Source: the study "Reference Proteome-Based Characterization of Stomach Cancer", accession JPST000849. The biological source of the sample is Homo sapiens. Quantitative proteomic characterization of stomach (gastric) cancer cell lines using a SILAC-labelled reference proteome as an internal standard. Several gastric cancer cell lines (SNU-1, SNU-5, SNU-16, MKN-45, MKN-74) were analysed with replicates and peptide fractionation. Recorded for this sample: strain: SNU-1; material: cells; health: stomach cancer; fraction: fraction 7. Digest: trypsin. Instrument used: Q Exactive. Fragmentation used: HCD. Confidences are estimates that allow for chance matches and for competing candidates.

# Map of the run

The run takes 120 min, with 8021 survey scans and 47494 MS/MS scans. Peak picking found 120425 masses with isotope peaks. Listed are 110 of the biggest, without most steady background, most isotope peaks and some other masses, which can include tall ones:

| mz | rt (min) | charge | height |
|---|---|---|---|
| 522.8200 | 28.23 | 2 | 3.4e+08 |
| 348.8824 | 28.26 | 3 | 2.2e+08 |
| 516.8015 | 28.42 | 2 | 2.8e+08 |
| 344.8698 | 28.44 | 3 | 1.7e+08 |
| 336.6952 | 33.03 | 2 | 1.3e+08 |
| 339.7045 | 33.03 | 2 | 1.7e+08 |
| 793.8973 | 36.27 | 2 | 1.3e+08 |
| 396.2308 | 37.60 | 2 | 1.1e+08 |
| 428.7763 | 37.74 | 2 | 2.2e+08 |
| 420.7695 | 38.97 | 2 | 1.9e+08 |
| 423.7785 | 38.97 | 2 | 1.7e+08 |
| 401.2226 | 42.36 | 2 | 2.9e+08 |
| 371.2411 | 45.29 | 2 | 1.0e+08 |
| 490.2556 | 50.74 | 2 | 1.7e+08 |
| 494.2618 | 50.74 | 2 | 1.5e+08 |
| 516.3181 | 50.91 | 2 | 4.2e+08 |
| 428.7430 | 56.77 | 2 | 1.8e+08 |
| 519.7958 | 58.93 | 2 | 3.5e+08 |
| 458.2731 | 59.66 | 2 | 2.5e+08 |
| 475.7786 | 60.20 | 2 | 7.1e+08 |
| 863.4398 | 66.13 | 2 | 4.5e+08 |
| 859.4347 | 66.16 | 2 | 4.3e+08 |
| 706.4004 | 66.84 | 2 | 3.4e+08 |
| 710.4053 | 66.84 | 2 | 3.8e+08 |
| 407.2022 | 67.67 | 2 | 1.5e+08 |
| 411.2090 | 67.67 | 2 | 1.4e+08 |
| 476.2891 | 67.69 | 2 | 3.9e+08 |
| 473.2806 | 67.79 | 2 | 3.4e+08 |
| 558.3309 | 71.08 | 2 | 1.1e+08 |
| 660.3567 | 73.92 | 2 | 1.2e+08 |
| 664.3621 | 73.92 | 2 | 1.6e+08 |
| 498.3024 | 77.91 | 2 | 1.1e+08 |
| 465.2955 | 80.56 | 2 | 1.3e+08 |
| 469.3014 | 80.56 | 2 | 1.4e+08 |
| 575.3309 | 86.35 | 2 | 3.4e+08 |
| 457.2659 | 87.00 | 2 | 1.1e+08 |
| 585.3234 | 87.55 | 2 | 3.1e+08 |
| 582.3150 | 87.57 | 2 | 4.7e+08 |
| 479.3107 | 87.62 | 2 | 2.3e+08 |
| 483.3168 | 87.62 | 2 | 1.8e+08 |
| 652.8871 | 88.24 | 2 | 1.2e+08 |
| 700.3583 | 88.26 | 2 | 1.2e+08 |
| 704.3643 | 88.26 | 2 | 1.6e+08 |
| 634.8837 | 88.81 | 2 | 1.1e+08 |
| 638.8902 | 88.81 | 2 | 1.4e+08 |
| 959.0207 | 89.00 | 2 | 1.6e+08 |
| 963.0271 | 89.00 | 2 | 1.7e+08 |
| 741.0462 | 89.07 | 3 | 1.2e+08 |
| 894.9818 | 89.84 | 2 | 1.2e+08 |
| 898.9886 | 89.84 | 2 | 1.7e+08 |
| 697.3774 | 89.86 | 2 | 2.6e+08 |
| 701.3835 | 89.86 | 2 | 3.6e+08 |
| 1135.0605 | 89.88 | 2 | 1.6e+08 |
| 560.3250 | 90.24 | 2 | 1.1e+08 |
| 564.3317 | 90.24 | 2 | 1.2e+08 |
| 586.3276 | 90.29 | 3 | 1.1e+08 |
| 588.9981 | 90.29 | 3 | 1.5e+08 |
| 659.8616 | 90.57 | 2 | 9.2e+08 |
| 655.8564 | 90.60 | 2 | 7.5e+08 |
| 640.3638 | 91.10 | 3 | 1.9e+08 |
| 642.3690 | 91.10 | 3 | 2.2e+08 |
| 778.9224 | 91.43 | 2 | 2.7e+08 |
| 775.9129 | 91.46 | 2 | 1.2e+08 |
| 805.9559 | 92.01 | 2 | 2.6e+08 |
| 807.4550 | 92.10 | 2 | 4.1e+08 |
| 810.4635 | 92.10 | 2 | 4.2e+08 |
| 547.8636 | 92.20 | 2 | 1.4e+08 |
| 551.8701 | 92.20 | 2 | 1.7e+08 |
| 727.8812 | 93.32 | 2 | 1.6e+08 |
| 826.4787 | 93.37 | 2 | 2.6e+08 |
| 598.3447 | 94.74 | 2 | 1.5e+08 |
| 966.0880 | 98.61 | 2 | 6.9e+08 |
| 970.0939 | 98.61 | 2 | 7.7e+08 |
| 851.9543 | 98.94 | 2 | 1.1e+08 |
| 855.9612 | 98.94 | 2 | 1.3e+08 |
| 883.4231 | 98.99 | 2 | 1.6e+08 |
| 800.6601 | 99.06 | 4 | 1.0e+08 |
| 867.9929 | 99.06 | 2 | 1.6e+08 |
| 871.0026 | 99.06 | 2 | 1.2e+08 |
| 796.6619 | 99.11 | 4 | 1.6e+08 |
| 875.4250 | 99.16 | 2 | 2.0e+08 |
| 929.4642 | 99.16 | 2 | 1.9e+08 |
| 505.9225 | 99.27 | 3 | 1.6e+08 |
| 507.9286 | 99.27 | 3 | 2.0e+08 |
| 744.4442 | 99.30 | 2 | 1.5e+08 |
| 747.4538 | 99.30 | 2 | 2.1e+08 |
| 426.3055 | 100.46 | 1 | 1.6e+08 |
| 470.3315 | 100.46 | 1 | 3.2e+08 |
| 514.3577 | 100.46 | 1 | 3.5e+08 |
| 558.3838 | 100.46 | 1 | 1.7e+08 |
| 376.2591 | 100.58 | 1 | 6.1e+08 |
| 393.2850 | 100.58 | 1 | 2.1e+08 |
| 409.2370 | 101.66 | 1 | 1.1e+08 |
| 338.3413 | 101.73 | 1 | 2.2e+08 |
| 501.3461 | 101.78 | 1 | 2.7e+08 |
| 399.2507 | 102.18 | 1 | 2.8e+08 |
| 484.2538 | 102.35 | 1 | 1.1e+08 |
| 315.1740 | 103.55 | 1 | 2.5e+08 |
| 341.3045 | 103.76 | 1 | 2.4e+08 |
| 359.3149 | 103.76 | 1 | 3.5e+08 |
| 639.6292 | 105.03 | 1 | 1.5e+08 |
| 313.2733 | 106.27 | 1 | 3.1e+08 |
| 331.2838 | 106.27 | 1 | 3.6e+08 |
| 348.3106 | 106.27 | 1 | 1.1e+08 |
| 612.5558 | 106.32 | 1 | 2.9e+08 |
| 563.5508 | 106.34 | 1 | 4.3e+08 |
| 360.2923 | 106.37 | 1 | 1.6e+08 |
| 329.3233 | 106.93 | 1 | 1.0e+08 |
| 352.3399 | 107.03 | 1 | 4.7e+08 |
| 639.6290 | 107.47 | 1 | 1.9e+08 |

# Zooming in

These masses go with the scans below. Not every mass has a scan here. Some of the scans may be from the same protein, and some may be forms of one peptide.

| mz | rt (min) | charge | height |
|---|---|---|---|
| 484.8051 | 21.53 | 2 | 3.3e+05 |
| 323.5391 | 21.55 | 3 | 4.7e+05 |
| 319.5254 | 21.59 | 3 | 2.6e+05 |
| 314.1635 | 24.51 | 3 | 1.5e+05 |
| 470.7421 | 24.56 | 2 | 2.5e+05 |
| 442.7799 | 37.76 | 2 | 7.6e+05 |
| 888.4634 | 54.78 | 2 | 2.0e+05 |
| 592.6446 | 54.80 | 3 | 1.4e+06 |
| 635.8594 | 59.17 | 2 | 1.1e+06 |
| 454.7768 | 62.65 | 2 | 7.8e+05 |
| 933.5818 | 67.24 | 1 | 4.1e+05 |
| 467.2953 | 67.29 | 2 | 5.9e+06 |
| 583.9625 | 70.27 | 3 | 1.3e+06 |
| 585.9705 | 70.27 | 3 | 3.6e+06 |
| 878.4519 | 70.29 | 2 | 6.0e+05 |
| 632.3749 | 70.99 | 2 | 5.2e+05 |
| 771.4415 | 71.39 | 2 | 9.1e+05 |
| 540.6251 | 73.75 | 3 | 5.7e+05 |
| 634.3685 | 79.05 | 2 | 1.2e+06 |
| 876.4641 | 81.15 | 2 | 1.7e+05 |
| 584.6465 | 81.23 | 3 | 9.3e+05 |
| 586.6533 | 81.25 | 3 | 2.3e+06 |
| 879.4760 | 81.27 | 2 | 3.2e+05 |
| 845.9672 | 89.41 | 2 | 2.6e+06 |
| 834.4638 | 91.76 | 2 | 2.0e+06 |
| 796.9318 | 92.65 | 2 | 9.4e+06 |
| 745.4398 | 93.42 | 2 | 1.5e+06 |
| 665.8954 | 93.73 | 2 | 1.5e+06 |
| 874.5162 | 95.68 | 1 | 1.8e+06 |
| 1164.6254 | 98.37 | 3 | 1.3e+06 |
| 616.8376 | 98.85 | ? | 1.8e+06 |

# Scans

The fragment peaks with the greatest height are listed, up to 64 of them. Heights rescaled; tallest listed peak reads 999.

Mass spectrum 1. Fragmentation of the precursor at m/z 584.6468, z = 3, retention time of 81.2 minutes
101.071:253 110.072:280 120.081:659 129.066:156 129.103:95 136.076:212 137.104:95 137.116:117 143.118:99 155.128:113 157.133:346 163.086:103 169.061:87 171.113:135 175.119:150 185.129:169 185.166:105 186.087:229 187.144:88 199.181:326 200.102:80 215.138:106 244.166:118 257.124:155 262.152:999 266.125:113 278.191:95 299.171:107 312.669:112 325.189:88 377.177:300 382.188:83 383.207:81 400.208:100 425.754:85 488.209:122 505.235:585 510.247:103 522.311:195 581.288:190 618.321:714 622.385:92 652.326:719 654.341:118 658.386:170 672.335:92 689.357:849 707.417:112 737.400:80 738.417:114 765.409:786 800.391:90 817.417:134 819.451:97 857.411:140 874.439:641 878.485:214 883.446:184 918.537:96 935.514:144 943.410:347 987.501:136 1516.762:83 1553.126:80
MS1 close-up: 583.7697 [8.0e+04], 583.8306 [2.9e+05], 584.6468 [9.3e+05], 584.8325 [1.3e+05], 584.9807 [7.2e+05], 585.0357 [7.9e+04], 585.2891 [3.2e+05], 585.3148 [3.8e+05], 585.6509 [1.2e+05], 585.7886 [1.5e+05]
Call: LMHQAALLGQALQDSR [high]
Fragment annotation:
ion	m/z
y2+	262.152
y6+	689.357
b7+	765.409
b6+	652.326
y5+	618.321
y8+	874.439
y4+	505.235
int. AL-CO	157.133
y3+	377.177
H immonium	110.072
Q immonium	101.071
int. GQ	186.087
b8+	878.485
b5+	581.288
int. AL	185.129
int. GQA	257.124
y1+	175.119
b9+	935.514
y8-NH3+	857.411
int. LG	171.113
y7+	817.417
y4-NH3+	488.209
int. HQ	266.125
int. LGQ	299.171
b4+	510.247
y7-H2O++	400.208
int. LG-CO	143.118
y6-NH3+	672.335
y7-NH3+	800.391
b3+	382.188
b7++	383.207
int. QA	200.102

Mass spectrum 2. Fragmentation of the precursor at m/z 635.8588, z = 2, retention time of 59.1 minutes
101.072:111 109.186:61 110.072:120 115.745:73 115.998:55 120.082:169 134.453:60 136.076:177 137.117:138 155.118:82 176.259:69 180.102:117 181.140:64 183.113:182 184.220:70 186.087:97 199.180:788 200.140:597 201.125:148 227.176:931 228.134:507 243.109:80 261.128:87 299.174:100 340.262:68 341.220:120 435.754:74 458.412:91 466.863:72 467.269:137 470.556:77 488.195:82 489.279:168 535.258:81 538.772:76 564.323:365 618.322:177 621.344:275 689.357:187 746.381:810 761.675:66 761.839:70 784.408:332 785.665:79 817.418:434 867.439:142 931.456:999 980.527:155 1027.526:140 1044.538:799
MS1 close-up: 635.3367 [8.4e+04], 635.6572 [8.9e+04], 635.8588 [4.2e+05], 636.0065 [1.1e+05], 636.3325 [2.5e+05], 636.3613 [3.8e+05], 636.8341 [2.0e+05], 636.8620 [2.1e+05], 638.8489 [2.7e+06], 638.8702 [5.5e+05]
Call: ILLNAGAEINSR [high]
Fragment annotation:
ion	m/z
y9+	931.456
b2+	227.176
y7+	746.381
y10+	1044.538
a2+	199.180
int. LN-CO	200.140
int. LN	228.134
y8+	817.418
y6+	689.357
y5+	618.322
y4+	489.279
y10-NH3+	1027.526
int. LLN	341.220
int. LNA	299.174
int. NA	186.087
int. NAG	243.109
b3+	340.262

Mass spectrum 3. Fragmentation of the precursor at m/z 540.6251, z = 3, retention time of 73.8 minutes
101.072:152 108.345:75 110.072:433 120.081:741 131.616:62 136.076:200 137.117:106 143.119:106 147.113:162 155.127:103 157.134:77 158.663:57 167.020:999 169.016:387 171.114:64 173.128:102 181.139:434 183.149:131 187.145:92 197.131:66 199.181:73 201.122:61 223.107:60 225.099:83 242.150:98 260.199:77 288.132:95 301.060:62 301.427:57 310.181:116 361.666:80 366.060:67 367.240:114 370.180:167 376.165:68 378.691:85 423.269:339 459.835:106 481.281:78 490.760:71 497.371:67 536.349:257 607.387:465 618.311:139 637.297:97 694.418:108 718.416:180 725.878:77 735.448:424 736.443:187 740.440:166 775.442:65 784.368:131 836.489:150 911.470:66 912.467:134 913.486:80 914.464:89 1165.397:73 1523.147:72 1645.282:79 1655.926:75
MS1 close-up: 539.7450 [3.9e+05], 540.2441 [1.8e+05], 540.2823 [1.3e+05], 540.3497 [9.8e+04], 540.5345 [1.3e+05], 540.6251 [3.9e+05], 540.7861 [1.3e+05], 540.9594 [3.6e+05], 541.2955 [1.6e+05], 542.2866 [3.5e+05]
Call: GLHSQNFTQALLER[Label:13C(6)] [high]
Fragment annotation:
ion	m/z
F immonium	120.081
y5+	607.387
y1+	181.139
H immonium	110.072
y6+	735.448
y3+	423.269
y4+	536.349
y6-NH3+	718.416
Q immonium	101.072
y7+	836.489
b7+	784.368
y2+	310.181
a2+	143.119
b6+	637.297
int. HS	225.099
b2+	171.114

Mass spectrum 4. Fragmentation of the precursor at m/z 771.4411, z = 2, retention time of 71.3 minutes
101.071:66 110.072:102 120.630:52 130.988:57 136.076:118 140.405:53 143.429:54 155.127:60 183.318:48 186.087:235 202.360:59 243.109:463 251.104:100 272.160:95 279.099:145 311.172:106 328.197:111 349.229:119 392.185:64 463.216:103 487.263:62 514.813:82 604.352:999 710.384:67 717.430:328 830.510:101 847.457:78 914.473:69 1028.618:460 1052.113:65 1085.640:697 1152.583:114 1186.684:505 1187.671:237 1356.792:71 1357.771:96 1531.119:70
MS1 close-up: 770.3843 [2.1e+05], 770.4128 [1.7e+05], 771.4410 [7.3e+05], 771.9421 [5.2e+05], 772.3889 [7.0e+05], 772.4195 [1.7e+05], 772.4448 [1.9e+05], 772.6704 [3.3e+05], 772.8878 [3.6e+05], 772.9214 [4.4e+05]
Call: GQGLTGPTLLPGTPAR[Label:13C(6)] [high]
Fragment annotation:
ion	m/z
y6+	604.352
y11+	1085.640
y12+	1186.684
b3+	243.109
y10+	1028.618
y7+	717.430
b2+	186.087
y3+	349.229
int. GLT	272.160
y10++	514.813
y14+	1356.792
Q immonium	101.071

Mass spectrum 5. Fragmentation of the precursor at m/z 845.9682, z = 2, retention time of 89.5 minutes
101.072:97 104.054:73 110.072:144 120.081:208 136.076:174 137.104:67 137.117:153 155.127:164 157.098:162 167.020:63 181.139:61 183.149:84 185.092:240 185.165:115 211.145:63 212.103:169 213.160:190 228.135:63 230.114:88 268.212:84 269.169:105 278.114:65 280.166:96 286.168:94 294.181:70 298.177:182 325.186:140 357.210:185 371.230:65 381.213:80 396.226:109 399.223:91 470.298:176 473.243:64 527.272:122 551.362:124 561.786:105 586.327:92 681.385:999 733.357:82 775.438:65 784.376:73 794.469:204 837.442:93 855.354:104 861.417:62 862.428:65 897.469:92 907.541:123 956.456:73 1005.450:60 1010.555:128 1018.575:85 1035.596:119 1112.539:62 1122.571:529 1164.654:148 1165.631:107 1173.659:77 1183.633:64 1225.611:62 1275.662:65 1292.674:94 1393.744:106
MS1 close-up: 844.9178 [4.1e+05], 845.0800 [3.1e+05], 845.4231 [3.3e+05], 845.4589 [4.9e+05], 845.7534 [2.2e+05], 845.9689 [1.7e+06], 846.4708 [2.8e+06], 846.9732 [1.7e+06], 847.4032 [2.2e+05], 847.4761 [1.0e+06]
Call: SPLTQEQLIPNLAMK[Label:13C(6)15N(2)] [high]
Fragment annotation:
ion	m/z
y6+	681.385
b2+	185.092
y7+	794.469
b3+	298.177
int. PN	212.103
y1+	155.127
a2+	157.098
y1-H2O+	137.117
y10+	1164.654
int. IPN	325.186
b9+	1010.555
int. PNLA	396.226
Q immonium	101.072
b3-H2O+	280.166
y2+	286.168
b8+	897.469
b4+	399.223
int. TQ	230.114
y9-NH3+	1018.575
int. PL-CO	183.149
b4-H2O+	381.213
M immonium	104.054
b7+	784.376
a4+	371.230
int. PL	211.145
int. NL	228.135

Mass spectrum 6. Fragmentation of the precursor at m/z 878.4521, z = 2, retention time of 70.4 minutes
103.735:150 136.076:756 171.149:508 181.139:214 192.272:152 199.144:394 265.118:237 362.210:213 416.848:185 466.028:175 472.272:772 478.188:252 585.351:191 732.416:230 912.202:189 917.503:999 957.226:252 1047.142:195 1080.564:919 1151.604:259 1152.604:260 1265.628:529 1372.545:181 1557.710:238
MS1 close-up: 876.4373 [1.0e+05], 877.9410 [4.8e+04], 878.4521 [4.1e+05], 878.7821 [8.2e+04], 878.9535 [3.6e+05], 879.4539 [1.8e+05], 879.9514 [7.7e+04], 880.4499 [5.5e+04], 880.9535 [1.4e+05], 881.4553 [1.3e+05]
Call: VVYENAYGQFIGPHR[Label:13C(6)] [high]
Fragment annotation:
ion	m/z
y8+	917.503
y9+	1080.564
y4+	472.272
Y immonium	136.076
a2+	171.149
b2+	199.144
y10+ isotope	1152.604
y10+	1151.604
y6+	732.416
y1+	181.139
b3+	362.210
y5+	585.351

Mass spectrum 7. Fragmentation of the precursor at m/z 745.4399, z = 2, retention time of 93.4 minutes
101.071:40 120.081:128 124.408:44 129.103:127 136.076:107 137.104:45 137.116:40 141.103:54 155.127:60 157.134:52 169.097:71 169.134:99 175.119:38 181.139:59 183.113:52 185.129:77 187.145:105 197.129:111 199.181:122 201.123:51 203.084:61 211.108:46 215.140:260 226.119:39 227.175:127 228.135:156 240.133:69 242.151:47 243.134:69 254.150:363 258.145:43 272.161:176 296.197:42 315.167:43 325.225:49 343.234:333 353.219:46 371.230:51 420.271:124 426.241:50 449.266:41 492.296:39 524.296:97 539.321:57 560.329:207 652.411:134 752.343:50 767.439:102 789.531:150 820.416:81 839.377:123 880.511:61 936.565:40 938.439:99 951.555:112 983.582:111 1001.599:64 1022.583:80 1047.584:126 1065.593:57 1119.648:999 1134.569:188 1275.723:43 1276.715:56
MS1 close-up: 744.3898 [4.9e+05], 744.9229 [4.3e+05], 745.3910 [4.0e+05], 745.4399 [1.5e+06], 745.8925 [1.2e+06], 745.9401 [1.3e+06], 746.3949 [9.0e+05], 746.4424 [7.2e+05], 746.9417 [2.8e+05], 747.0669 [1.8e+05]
Call: LTGVPAALDLITSGR[Label:13C(6)] [high]
Fragment annotation:
ion	m/z
y11+	1119.648
b3-H2O+	254.150
a4+	343.234
b2+	215.140
y11++	560.329
b3+	272.161
y6+	652.411
int. LI	227.175
int. LI-CO	199.181
b10+	951.555
b2-H2O+	197.129
a2+	187.145
y7+	767.439
y10+	1022.583
int. AL	185.129
int. PA	169.097
int. PAA	240.133
y8+	880.511
y1+	181.139
b6+	539.321
int. PA-CO	141.103
int. AL-CO	157.134
b4+	371.230
y4+	426.241
b4-H2O+	353.219
int. TGV	258.145
y13+	1275.723

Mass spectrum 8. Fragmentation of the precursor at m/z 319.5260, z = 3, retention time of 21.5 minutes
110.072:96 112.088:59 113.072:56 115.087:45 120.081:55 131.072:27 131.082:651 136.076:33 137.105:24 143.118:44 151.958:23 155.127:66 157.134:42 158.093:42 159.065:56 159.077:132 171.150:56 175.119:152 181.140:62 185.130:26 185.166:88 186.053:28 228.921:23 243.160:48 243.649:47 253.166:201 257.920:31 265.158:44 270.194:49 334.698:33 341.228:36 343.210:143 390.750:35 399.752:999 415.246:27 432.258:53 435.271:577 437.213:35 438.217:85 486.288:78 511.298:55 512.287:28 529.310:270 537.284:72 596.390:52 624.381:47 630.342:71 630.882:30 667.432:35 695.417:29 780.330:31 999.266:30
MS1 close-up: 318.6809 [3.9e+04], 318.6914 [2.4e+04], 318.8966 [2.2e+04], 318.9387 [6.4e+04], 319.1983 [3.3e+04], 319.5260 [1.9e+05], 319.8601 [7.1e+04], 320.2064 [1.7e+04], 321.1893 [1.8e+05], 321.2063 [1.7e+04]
Call: SALRPSGLR [high]
Fragment annotation:
ion	m/z
y7++	399.752
a2+	131.082
y8++	435.271
y5+	529.310
y1+	175.119
y6++	343.210
b2+	159.077
R-NH3 immonium	112.088
y5-H2O+	511.298
y4+	432.258
y2-H2O+	270.194
y5++	265.158
int. AL-CO	157.134
y1-NH3+	158.093
int. ALR	341.228
y7-H2O++	390.750
y6-NH3++	334.698
y5-NH3+	512.287
int. AL	185.130

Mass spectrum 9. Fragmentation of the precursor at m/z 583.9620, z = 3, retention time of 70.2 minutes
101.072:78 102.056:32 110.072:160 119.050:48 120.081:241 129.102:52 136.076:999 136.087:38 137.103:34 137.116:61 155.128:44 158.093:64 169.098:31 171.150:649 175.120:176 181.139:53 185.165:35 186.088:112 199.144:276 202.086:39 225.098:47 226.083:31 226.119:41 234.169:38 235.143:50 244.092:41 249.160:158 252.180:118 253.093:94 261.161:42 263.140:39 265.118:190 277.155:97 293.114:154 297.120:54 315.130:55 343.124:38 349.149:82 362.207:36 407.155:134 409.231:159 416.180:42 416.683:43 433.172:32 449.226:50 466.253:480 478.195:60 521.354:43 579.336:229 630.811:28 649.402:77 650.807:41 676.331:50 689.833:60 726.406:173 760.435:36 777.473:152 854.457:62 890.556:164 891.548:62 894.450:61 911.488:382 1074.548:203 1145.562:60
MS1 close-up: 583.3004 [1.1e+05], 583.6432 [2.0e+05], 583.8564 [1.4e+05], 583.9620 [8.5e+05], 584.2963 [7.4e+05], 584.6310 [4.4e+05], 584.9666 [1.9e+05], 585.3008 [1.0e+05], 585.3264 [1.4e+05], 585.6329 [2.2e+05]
Against scan 6, this peptide measures about 6.03 Da lighter. Shared peaks include scan 6's b2+ and b3+. Shifted by that mass: scan 6's y1+ to 175.120, y4+ to 466.253, y5+ to 579.336, y6+ to 726.406, y8+ to 911.488.
Call: VVYENAYGQFIGPHR [high]
Fragment annotation:
ion	m/z
Y immonium	136.076
a2+	171.150
y4+	466.253
y8+	911.488
b2+	199.144
F immonium	120.081
y5+	579.336
y9+	1074.548
int. YE-CO	265.118
y1+	175.120
y6+	726.406
H immonium	110.072
y3+	409.231
int. YE	293.114
int. YEN	407.155
int. NA	186.088
int. NAY	349.149
Q immonium	101.072
y1-NH3+	158.093
y7+	854.457
int. YENA	478.195
int. ENA	315.130
int. ENA-H2O	297.120
y4-NH3+	449.226
b6+	676.331
int. VY-CO	235.143
int. FI	261.161
int. EN	244.092
int. VY	263.140
b3+	362.207
E immonium	102.056
int. EN-H2O	226.083

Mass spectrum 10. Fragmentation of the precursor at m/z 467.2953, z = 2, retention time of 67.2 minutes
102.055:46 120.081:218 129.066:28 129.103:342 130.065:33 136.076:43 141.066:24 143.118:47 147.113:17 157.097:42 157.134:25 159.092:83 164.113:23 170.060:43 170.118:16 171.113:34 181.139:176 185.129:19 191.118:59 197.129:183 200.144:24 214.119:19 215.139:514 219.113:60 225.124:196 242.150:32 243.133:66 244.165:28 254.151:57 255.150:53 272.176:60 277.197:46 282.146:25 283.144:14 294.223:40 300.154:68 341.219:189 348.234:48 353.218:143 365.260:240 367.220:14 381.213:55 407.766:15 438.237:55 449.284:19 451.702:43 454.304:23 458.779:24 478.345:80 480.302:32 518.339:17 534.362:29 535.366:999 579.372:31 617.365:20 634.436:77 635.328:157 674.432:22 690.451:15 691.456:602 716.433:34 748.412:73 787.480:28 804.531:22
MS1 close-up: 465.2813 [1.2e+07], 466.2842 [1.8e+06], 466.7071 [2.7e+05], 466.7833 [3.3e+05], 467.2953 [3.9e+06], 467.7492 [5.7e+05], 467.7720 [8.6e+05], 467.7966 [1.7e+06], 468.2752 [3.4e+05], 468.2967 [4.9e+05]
Call: ELGVGIALR[Label:13C(6)] [high]
Fragment annotation:
ion	m/z
y5+	535.366
y7+	691.456
a2+	215.139
int. GV-CO	129.103
y3+	365.260
b2-H2O+	225.124
int. VGIA	341.219
y1+	181.139
y4+	478.345
y6+	634.436
b3+	300.154
b2+	243.133
b5-H2O+	438.237
b4-H2O+	381.213
y3-NH3+	348.234
int. LG-CO	143.118
y2-NH3+	277.197
a1+	102.055
int. GV	157.097
y2+	294.223
int. LG	171.113
int. GIA	242.150
int. IA-CO	157.134
b3-H2O+	282.146
p-NH3++	458.779
y1-NH3+	164.113
y7-NH3+	674.432
int. GVG	214.119
int. IA	185.129
y5-NH3+	518.339

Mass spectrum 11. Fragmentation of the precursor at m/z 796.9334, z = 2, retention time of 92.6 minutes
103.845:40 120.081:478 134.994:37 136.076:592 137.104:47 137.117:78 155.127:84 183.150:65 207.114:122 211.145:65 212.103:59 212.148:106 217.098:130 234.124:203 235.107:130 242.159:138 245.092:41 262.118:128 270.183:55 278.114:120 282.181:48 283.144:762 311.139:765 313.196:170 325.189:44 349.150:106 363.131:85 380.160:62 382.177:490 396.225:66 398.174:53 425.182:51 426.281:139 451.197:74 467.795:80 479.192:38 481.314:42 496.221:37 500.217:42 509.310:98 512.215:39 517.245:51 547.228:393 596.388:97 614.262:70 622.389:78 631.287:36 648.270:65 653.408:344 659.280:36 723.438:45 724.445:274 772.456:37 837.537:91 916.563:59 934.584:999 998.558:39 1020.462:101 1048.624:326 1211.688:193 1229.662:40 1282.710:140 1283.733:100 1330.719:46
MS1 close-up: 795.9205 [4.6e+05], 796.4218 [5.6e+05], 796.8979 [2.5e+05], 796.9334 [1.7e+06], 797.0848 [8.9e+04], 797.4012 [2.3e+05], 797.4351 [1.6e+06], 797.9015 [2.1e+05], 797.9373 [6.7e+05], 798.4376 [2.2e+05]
Call: FYAYNPLAGGLLTGK[Label:13C(6)15N(2)] [high]
Fragment annotation:
ion	m/z
y10+	934.584
b2+	311.139
a2+	283.144
Y immonium	136.076
b3+	382.177
F immonium	120.081
y7+	653.408
y11+	1048.624
y8+	724.445
y12+	1211.688
y3+	313.196
y4+	426.281
int. YA	235.107
int. YA-CO	207.114
int. YN	278.114
y2+	212.148
int. AYN	349.150
int. PLAGGL	509.310
y6+	596.388
y9+	837.537
y1+	155.127
y10++	467.795
y1-H2O+	137.117
int. NPLA	396.225
int. PL	211.145
int. PL-CO	183.150
int. NP	212.103
y10-H2O+	916.563
int. YAY	398.174
int. PLA	282.181
int. NPL	325.189
int. YAYN	512.215
a5+	631.287
b5+	659.280

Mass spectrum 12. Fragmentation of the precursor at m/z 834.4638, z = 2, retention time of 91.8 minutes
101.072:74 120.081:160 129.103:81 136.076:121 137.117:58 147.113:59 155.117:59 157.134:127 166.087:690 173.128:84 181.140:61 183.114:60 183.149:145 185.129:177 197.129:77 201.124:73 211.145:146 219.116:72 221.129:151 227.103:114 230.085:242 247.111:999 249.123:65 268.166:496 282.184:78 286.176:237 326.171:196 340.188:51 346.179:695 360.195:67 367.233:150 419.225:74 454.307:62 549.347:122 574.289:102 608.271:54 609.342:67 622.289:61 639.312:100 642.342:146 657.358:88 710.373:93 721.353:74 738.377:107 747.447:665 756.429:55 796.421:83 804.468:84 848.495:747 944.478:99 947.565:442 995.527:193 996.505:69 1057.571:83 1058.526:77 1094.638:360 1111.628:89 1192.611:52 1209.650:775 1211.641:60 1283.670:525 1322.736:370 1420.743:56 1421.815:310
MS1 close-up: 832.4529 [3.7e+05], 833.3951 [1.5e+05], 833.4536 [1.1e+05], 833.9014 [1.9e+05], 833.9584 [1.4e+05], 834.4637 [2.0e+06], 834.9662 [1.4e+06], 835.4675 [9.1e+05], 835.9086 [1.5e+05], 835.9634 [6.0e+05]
Call: VM[Oxidation]VLDFVTPTPLGTR[Label:13C(6)] [high]
Fragment annotation:
ion	m/z
b2+	247.111
y11+	1209.650
y8+	848.495
b3+	346.179
y7+	747.447
int. PLG	268.166
y9+	947.565
y12+	1322.736
y10+	1094.638
y13+	1421.815
F immonium	120.081
int. PL	211.145
int. PL-CO	183.149
y5+	549.347
b5+	574.289
b6-CH4SO+	657.358
int. VT-CO	173.128
y2+	282.184
b6+	721.353
int. VT	201.124
a2+	219.116
int. M[Oxidation]VL	360.195
y1+	181.140
b2-CH4SO+	183.114
b7-CH4SO+	756.429

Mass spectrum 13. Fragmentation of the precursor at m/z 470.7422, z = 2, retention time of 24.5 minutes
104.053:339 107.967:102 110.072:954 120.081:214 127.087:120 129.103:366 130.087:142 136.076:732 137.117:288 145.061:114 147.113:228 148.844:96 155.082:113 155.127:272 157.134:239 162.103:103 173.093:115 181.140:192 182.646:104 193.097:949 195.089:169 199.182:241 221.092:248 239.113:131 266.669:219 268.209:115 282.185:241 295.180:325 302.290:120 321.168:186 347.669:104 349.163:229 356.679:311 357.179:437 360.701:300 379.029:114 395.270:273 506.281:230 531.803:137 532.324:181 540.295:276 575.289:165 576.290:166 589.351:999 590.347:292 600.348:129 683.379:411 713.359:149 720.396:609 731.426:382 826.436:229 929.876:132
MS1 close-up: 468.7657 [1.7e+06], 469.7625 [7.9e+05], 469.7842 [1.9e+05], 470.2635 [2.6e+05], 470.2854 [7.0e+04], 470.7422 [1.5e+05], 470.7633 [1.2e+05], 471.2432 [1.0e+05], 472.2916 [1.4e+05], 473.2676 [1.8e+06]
Call: GYMGHLTR[Label:13C(6)] [high]
Fragment annotation:
ion	m/z
y5+	589.351
H immonium	110.072
a2+	193.097
Y immonium	136.076
y6+	720.396
M immonium	104.053
y5++	295.180
y6++	360.701
y3+	395.270
b2+	221.092
y2+	282.185
y4++	266.669
y1+	181.140
y4+	532.324
int. GH	195.089

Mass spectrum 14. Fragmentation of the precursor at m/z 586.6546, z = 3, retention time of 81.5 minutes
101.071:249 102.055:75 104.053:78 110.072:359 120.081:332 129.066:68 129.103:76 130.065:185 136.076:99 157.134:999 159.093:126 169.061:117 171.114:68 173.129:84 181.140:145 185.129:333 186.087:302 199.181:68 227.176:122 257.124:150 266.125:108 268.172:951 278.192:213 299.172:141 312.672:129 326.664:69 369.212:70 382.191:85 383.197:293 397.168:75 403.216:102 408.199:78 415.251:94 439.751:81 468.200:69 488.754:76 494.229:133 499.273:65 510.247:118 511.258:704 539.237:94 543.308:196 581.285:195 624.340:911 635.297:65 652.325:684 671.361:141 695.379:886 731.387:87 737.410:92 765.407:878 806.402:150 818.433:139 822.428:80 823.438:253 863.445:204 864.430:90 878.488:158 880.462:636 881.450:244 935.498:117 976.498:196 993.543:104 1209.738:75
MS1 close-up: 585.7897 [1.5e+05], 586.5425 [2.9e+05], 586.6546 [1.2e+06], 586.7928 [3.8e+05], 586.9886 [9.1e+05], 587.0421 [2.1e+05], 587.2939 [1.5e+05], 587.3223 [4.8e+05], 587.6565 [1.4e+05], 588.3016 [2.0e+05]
Against scan 1, this peptide measures about 6.02 Da heavier. The peaks in common include that scan's b3+, b4+, b5+, b6+, b7+ and b8+. Moved by the same mass: scan 1's y1+ to 181.140, y2+ to 268.172, y3+ to 383.197, y4+ to 511.258, y5+ to 624.340.
Call: LMHQAALLGQALQDSR[Label:13C(6)] [high]
Fragment annotation:
ion	m/z
int. AL-CO	157.134
y2+	268.172
y5+	624.340
y6+	695.379
b7+	765.407
y4+	511.258
b6+	652.325
y8+	880.462
H immonium	110.072
int. AL	185.129
int. GQ	186.087
y3+	383.197
y7+	823.438
Q immonium	101.071
b5+	581.285
b8+	878.488
y7-NH3+	806.402
int. GQA	257.124
y1+	181.140
int. LGQ	299.172
y4-NH3+	494.229
y5++	312.672
int. LL	227.176
b4+	510.247
int. HQ	266.125
y9+	993.543
y7-H2O++	403.216
a7+	737.410
b3+	382.191
b8++	439.751
int. HQAA	408.199
M immonium	104.053
int. MHQ	397.168
b6++	326.664
int. MHQA	468.200
int. LG	171.114
int. LL-CO	199.181
b6-NH3+	635.297

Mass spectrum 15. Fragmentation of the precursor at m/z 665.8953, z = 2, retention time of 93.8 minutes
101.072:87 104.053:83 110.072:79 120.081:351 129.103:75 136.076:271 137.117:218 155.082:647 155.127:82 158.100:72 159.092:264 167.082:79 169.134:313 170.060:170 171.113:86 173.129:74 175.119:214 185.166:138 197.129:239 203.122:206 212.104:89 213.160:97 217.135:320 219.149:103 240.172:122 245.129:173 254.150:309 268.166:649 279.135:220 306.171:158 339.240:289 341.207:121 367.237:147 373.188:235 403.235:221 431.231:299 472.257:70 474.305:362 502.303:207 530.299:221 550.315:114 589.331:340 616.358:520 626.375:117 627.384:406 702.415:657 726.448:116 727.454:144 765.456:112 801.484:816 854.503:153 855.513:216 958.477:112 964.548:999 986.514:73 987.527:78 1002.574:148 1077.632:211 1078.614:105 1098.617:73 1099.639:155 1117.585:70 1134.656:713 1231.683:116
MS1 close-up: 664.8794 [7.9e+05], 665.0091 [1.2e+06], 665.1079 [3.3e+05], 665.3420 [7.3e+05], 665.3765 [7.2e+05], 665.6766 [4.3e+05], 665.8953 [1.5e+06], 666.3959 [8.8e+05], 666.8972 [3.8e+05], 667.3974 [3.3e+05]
Call: VPGLYVIDSIVR [fairly high]
Fragment annotation:
ion	m/z
y8+	964.548
y7+	801.484
y10+	1134.656
y6+	702.415
int. PGL	268.166
int. PG	155.082
y11++	616.358
y4+	474.305
y5+	589.331
a2+	169.134
b3+	254.150
int. PGLY	431.231
a4+	339.240
Y immonium	136.076
b2+	197.129
b5+	530.299
y1+	175.119
y9+	1077.632
a5+	502.303
b4+	367.237
int. VI-CO	185.166
int. VI	213.160
int. GL	171.113

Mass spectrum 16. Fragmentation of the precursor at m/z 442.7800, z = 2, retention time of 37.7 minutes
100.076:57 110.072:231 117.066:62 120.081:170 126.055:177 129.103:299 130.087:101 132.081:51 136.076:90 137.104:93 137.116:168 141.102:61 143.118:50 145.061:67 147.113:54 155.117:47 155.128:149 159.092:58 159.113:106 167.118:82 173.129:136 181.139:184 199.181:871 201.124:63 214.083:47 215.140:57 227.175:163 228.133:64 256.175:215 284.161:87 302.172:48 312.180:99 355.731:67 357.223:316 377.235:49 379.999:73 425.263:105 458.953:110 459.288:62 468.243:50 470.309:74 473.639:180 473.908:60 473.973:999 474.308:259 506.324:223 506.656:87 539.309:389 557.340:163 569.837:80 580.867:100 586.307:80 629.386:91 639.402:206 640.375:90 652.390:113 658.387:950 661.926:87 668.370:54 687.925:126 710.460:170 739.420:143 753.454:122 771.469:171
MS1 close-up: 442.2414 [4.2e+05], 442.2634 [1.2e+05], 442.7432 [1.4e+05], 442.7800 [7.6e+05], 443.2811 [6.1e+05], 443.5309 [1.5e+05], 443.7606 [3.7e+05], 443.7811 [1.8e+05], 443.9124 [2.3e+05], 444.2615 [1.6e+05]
Call: LLTSITTK[Label:13C(6)15N(2)] [high]
Fragment annotation:
ion	m/z
y6+	658.387
a2+	199.181
y3+	357.223
y2+	256.175
y7+	771.469
y1-H2O+	137.116
y5+	557.340
b2+	227.175
y1+	155.128
y7-H2O+	753.454
b6+	629.386
y6-H2O+	640.375
int. LTS-H2O	284.161
y4+	470.309
y7-H2O++	377.235
int. LTS	302.172

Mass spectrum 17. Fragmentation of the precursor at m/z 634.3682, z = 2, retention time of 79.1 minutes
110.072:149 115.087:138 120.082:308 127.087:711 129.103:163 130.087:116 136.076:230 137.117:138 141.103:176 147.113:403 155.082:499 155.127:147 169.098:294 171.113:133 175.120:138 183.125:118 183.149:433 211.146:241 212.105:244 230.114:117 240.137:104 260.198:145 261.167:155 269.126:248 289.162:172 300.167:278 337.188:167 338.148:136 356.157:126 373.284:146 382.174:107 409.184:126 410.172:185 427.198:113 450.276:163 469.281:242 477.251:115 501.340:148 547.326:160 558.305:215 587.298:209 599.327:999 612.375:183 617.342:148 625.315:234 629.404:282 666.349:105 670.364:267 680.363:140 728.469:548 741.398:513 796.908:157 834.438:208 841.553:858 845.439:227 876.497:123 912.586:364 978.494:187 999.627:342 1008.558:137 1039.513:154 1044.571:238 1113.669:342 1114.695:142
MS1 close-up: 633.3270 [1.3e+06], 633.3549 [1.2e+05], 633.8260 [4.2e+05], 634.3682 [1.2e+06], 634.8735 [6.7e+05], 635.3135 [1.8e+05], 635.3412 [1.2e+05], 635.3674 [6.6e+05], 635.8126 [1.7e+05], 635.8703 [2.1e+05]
Call: GPNSALVQQLIK [fairly high]
Fragment annotation:
ion	m/z
y7+	841.553
a2+	127.087
y6+	728.469
b2+	155.082
y1+	147.113
y8+	912.586
y9+	999.627
y10+	1113.669
y5+	629.404
b3+	269.126
int. PN	212.105
int. LVQQ	469.281
b5-NH3+	410.172
y5-NH3+	612.375
y1-H2O+	129.103
y4+	501.340
y3+	373.284
y2+	260.198
b10+	1008.558
b4-H2O+	338.148
b4+	356.157
b5-H2O+	409.184
y1-NH3+	130.087
b5+	427.198

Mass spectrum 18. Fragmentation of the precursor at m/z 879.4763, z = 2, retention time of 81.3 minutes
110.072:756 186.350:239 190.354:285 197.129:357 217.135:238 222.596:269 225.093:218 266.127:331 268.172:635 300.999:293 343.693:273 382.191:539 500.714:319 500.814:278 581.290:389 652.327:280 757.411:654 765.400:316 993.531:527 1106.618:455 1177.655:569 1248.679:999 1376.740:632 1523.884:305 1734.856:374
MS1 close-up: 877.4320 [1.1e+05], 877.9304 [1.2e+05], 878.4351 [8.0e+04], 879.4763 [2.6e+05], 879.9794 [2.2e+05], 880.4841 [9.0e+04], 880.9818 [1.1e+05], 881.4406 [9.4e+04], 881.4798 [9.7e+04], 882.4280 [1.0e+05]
The same neutral mass as scan 14, at another charge and at about the same time. Shared peaks include that scan's b3+, b5+, b6+, b7+, y2+ and y9+.
Call: LMHQAALLGQALQDSR[Label:13C(6)] [fairly high]
Fragment annotation:
ion	m/z
y12+	1248.679
H immonium	110.072
y14++	757.411
y2+	268.172
y13+	1376.740
y11+	1177.655
b3+	382.191
y9+	993.531
y10+	1106.618
b5+	581.290
b7+	765.400
b6+	652.327
a2+	217.135

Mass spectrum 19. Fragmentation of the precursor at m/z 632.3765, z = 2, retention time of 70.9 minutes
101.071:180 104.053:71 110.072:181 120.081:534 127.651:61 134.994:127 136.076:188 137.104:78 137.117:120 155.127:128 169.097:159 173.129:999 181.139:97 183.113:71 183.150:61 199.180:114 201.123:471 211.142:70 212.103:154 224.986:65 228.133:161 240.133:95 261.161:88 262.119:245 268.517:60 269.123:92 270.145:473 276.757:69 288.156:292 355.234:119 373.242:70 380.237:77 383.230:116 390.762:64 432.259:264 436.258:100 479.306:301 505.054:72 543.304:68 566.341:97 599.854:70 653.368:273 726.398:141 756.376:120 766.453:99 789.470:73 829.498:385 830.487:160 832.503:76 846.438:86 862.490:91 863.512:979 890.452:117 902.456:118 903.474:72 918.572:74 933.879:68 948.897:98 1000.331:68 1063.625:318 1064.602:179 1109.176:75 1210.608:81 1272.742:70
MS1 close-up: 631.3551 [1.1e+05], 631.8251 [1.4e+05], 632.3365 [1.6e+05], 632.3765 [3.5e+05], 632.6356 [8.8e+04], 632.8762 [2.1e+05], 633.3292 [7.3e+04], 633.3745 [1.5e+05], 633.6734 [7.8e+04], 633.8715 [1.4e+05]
Call: TVSLPLSSPNIK[Label:13C(6)15N(2)] [high]
Fragment annotation:
ion	m/z
a2+	173.129
y8+	863.512
b3-H2O+	270.145
b2+	201.123
y10+	1063.625
y4+	479.306
b3+	288.156
y6+	653.368
y8++	432.259
int. NI	228.133
int. PN	212.103
y1+	155.127
y1-H2O+	137.117
b4-H2O+	383.230
y7+	766.453
y5+	566.341
b2-H2O+	183.113
int. LP	211.142
int. LP-CO	183.150

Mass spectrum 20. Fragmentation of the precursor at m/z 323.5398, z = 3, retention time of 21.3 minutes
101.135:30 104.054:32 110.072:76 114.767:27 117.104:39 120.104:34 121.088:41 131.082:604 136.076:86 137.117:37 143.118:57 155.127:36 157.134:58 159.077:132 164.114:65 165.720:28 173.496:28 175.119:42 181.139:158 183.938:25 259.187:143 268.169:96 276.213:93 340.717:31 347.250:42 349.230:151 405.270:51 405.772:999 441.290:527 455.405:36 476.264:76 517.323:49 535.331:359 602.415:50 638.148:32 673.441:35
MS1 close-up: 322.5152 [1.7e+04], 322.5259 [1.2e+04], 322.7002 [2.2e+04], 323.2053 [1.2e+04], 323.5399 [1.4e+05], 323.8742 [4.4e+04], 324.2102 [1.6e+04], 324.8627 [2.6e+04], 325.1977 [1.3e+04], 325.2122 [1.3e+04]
Compared with scan 8, this peptide measures about 12.04 Da heavier. Shared peaks include scan 8's b2+. Shifted by that mass, divided by the ion's charge: that scan's y6++ to 349.230, y7++ to 405.772, y8++ to 441.290.
Call: SALR[Label:13C(6)]PSGLR[Label:13C(6)] [high]
Fragment annotation:
ion	m/z
y7++	405.772
a2+	131.082
y8++	441.290
y5+	535.331
y1+	181.139
y6++	349.230
b2+	159.077
y5++	268.169
y2-H2O+	276.213
y1-NH3+	164.114
y5-H2O+	517.323
int. ALR[Label:13C(6)]	347.250
y6-NH3++	340.717

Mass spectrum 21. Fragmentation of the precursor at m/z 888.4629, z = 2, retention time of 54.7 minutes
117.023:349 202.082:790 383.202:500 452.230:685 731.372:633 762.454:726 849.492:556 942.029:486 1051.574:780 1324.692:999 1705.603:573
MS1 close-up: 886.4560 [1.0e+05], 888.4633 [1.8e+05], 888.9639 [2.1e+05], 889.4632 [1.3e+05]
Call: SNIHSSVMASPGGLSAVR[Label:13C(6)] [fairly high]
Fragment annotation:
ion	m/z
y14+	1324.692
b2+	202.082
y11+	1051.574
y8+	762.454
b4+	452.230
y15++	731.372
y9+	849.492

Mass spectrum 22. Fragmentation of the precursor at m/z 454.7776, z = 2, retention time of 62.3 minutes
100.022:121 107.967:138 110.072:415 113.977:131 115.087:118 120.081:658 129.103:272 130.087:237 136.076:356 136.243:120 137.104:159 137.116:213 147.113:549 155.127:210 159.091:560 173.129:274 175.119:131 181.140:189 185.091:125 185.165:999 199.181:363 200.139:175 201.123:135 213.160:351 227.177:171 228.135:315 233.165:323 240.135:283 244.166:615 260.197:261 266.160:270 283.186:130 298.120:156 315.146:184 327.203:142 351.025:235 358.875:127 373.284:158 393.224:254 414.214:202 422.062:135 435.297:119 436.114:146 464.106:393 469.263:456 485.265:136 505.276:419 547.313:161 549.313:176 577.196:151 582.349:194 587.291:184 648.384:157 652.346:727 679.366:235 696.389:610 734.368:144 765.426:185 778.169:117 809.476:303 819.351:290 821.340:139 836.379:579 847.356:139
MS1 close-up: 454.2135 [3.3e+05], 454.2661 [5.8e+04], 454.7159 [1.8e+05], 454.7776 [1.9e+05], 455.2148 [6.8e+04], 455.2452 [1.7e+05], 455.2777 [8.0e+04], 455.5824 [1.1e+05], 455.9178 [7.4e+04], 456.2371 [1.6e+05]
Call: VLNLWQK[Label:13C(6)15N(2)] [high]
Fragment annotation:
ion	m/z
a2+	185.165
y5+	696.389
W immonium	159.091
y3+	469.263
b2+	213.160
y6+	809.476
y2-NH3+	266.160
y5-NH3+	679.366
y1-H2O+	137.116
y1+	155.127
int. NLW	414.214
y4+	582.349
b3+	327.203
y2+	283.186

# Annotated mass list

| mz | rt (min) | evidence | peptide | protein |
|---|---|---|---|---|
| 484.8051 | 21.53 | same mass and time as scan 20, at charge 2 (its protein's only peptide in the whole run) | SALR[Label:13C(6)]PSGLR[Label:13C(6)] | SHMT1 (rests on one peptide) |
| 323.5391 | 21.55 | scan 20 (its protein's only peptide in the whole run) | SALR[Label:13C(6)]PSGLR[Label:13C(6)] | SHMT1 (rests on one peptide) |
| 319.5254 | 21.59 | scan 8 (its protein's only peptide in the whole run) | SALRPSGLR | SHMT1 (rests on one peptide) |
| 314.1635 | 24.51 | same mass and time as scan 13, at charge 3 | GYMGHLTR[Label:13C(6)] | PPP6R3 (or a close relative) |
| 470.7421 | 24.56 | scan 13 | GYMGHLTR[Label:13C(6)] | PPP6R3 (or a close relative) |
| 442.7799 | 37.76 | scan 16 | LLTSITTK[Label:13C(6)15N(2)] | ANLN |
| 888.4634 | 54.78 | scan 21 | SNIHSSVMASPGGLSAVR[Label:13C(6)] | ANLN |
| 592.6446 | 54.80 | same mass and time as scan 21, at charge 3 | SNIHSSVMASPGGLSAVR[Label:13C(6)] | ANLN |
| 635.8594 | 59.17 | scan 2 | ILLNAGAEINSR | ANKHD1 (or a close relative) |
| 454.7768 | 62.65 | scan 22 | VLNLWQK[Label:13C(6)15N(2)] | SCAF8 (or a close relative) |
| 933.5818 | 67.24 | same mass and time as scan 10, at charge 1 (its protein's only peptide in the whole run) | ELGVGIALR[Label:13C(6)] | FABP5 (rests on one peptide) |
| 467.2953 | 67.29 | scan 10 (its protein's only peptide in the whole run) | ELGVGIALR[Label:13C(6)] | FABP5 (rests on one peptide) |
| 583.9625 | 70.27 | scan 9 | VVYENAYGQFIGPHR | TXNRD1 |
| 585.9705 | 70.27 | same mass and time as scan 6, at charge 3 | VVYENAYGQFIGPHR[Label:13C(6)] | TXNRD1 |
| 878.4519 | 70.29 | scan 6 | VVYENAYGQFIGPHR[Label:13C(6)] | TXNRD1 |
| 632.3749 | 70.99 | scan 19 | TVSLPLSSPNIK[Label:13C(6)15N(2)] | ANKHD1 |
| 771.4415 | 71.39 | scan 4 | GQGLTGPTLLPGTPAR[Label:13C(6)] | EHHADH |
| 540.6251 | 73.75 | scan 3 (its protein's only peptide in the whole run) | GLHSQNFTQALLER[Label:13C(6)] | LAS1L (rests on one peptide) |
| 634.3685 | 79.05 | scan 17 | GPNSALVQQLIK | PPP6R3 |
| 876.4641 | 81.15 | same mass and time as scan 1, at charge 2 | LMHQAALLGQALQDSR | TXNRD1 |
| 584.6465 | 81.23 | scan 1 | LMHQAALLGQALQDSR | TXNRD1 |
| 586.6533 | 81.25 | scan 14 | LMHQAALLGQALQDSR[Label:13C(6)] | TXNRD1 |
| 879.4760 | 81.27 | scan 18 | LMHQAALLGQALQDSR[Label:13C(6)] | TXNRD1 |
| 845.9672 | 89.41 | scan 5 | SPLTQEQLIPNLAMK[Label:13C(6)15N(2)] | STUB1 |
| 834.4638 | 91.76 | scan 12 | VM[Oxidation]VLDFVTPTPLGTR[Label:13C(6)] | TXNRD1 |
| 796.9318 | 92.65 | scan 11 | FYAYNPLAGGLLTGK[Label:13C(6)15N(2)] | AKR7A2 (or a close relative) |
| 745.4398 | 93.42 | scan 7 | LTGVPAALDLITSGR[Label:13C(6)] | EHHADH |
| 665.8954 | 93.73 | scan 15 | VPGLYVIDSIVR | SCAF8 (or a close relative) |
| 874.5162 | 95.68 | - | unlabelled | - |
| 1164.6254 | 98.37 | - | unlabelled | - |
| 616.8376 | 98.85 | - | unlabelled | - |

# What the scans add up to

- Scans 1, 6, 9, 12, 14 and 18: 3 peptides of Thioredoxin reductase 1, cytoplasmic (TXNRD1, Q16881). These scans cover residues 188-202, 219-234 and 275-289 of its 649 residues.
- Scans 2 and 19: 2 peptides of Ankyrin repeat and KH domain-containing protein 1 (ANKHD1, Q8IWZ3). These scans cover residues 1173-1184 and 1663-1674 of its 2542 residues. 1 of the peptides could also come from a close relative.
- Scans 4 and 7: 2 peptides of Peroxisomal bifunctional enzyme (EHHADH, Q08426). These scans cover residues 142-156 and 536-551 of its 723 residues.
- Scans 13 and 17: 2 peptides of Serine/threonine-protein phosphatase 6 regulatory subunit 3 (PPP6R3, Q5H9R7). These scans cover residues 456-463 and 475-486 of its 873 residues. 1 of the peptides could also come from a close relative.
- Scans 15 and 22: 2 peptides of SR-related and CTD-associated factor 8 (SCAF8, Q9UPN6). These scans cover residues 60-71 and 113-119 of its 1271 residues. Each could also come from a close relative.
- Scans 16 and 21: 2 peptides of Anillin (ANLN, Q9NQW6). These scans cover residues 910-935 of its 1124 residues.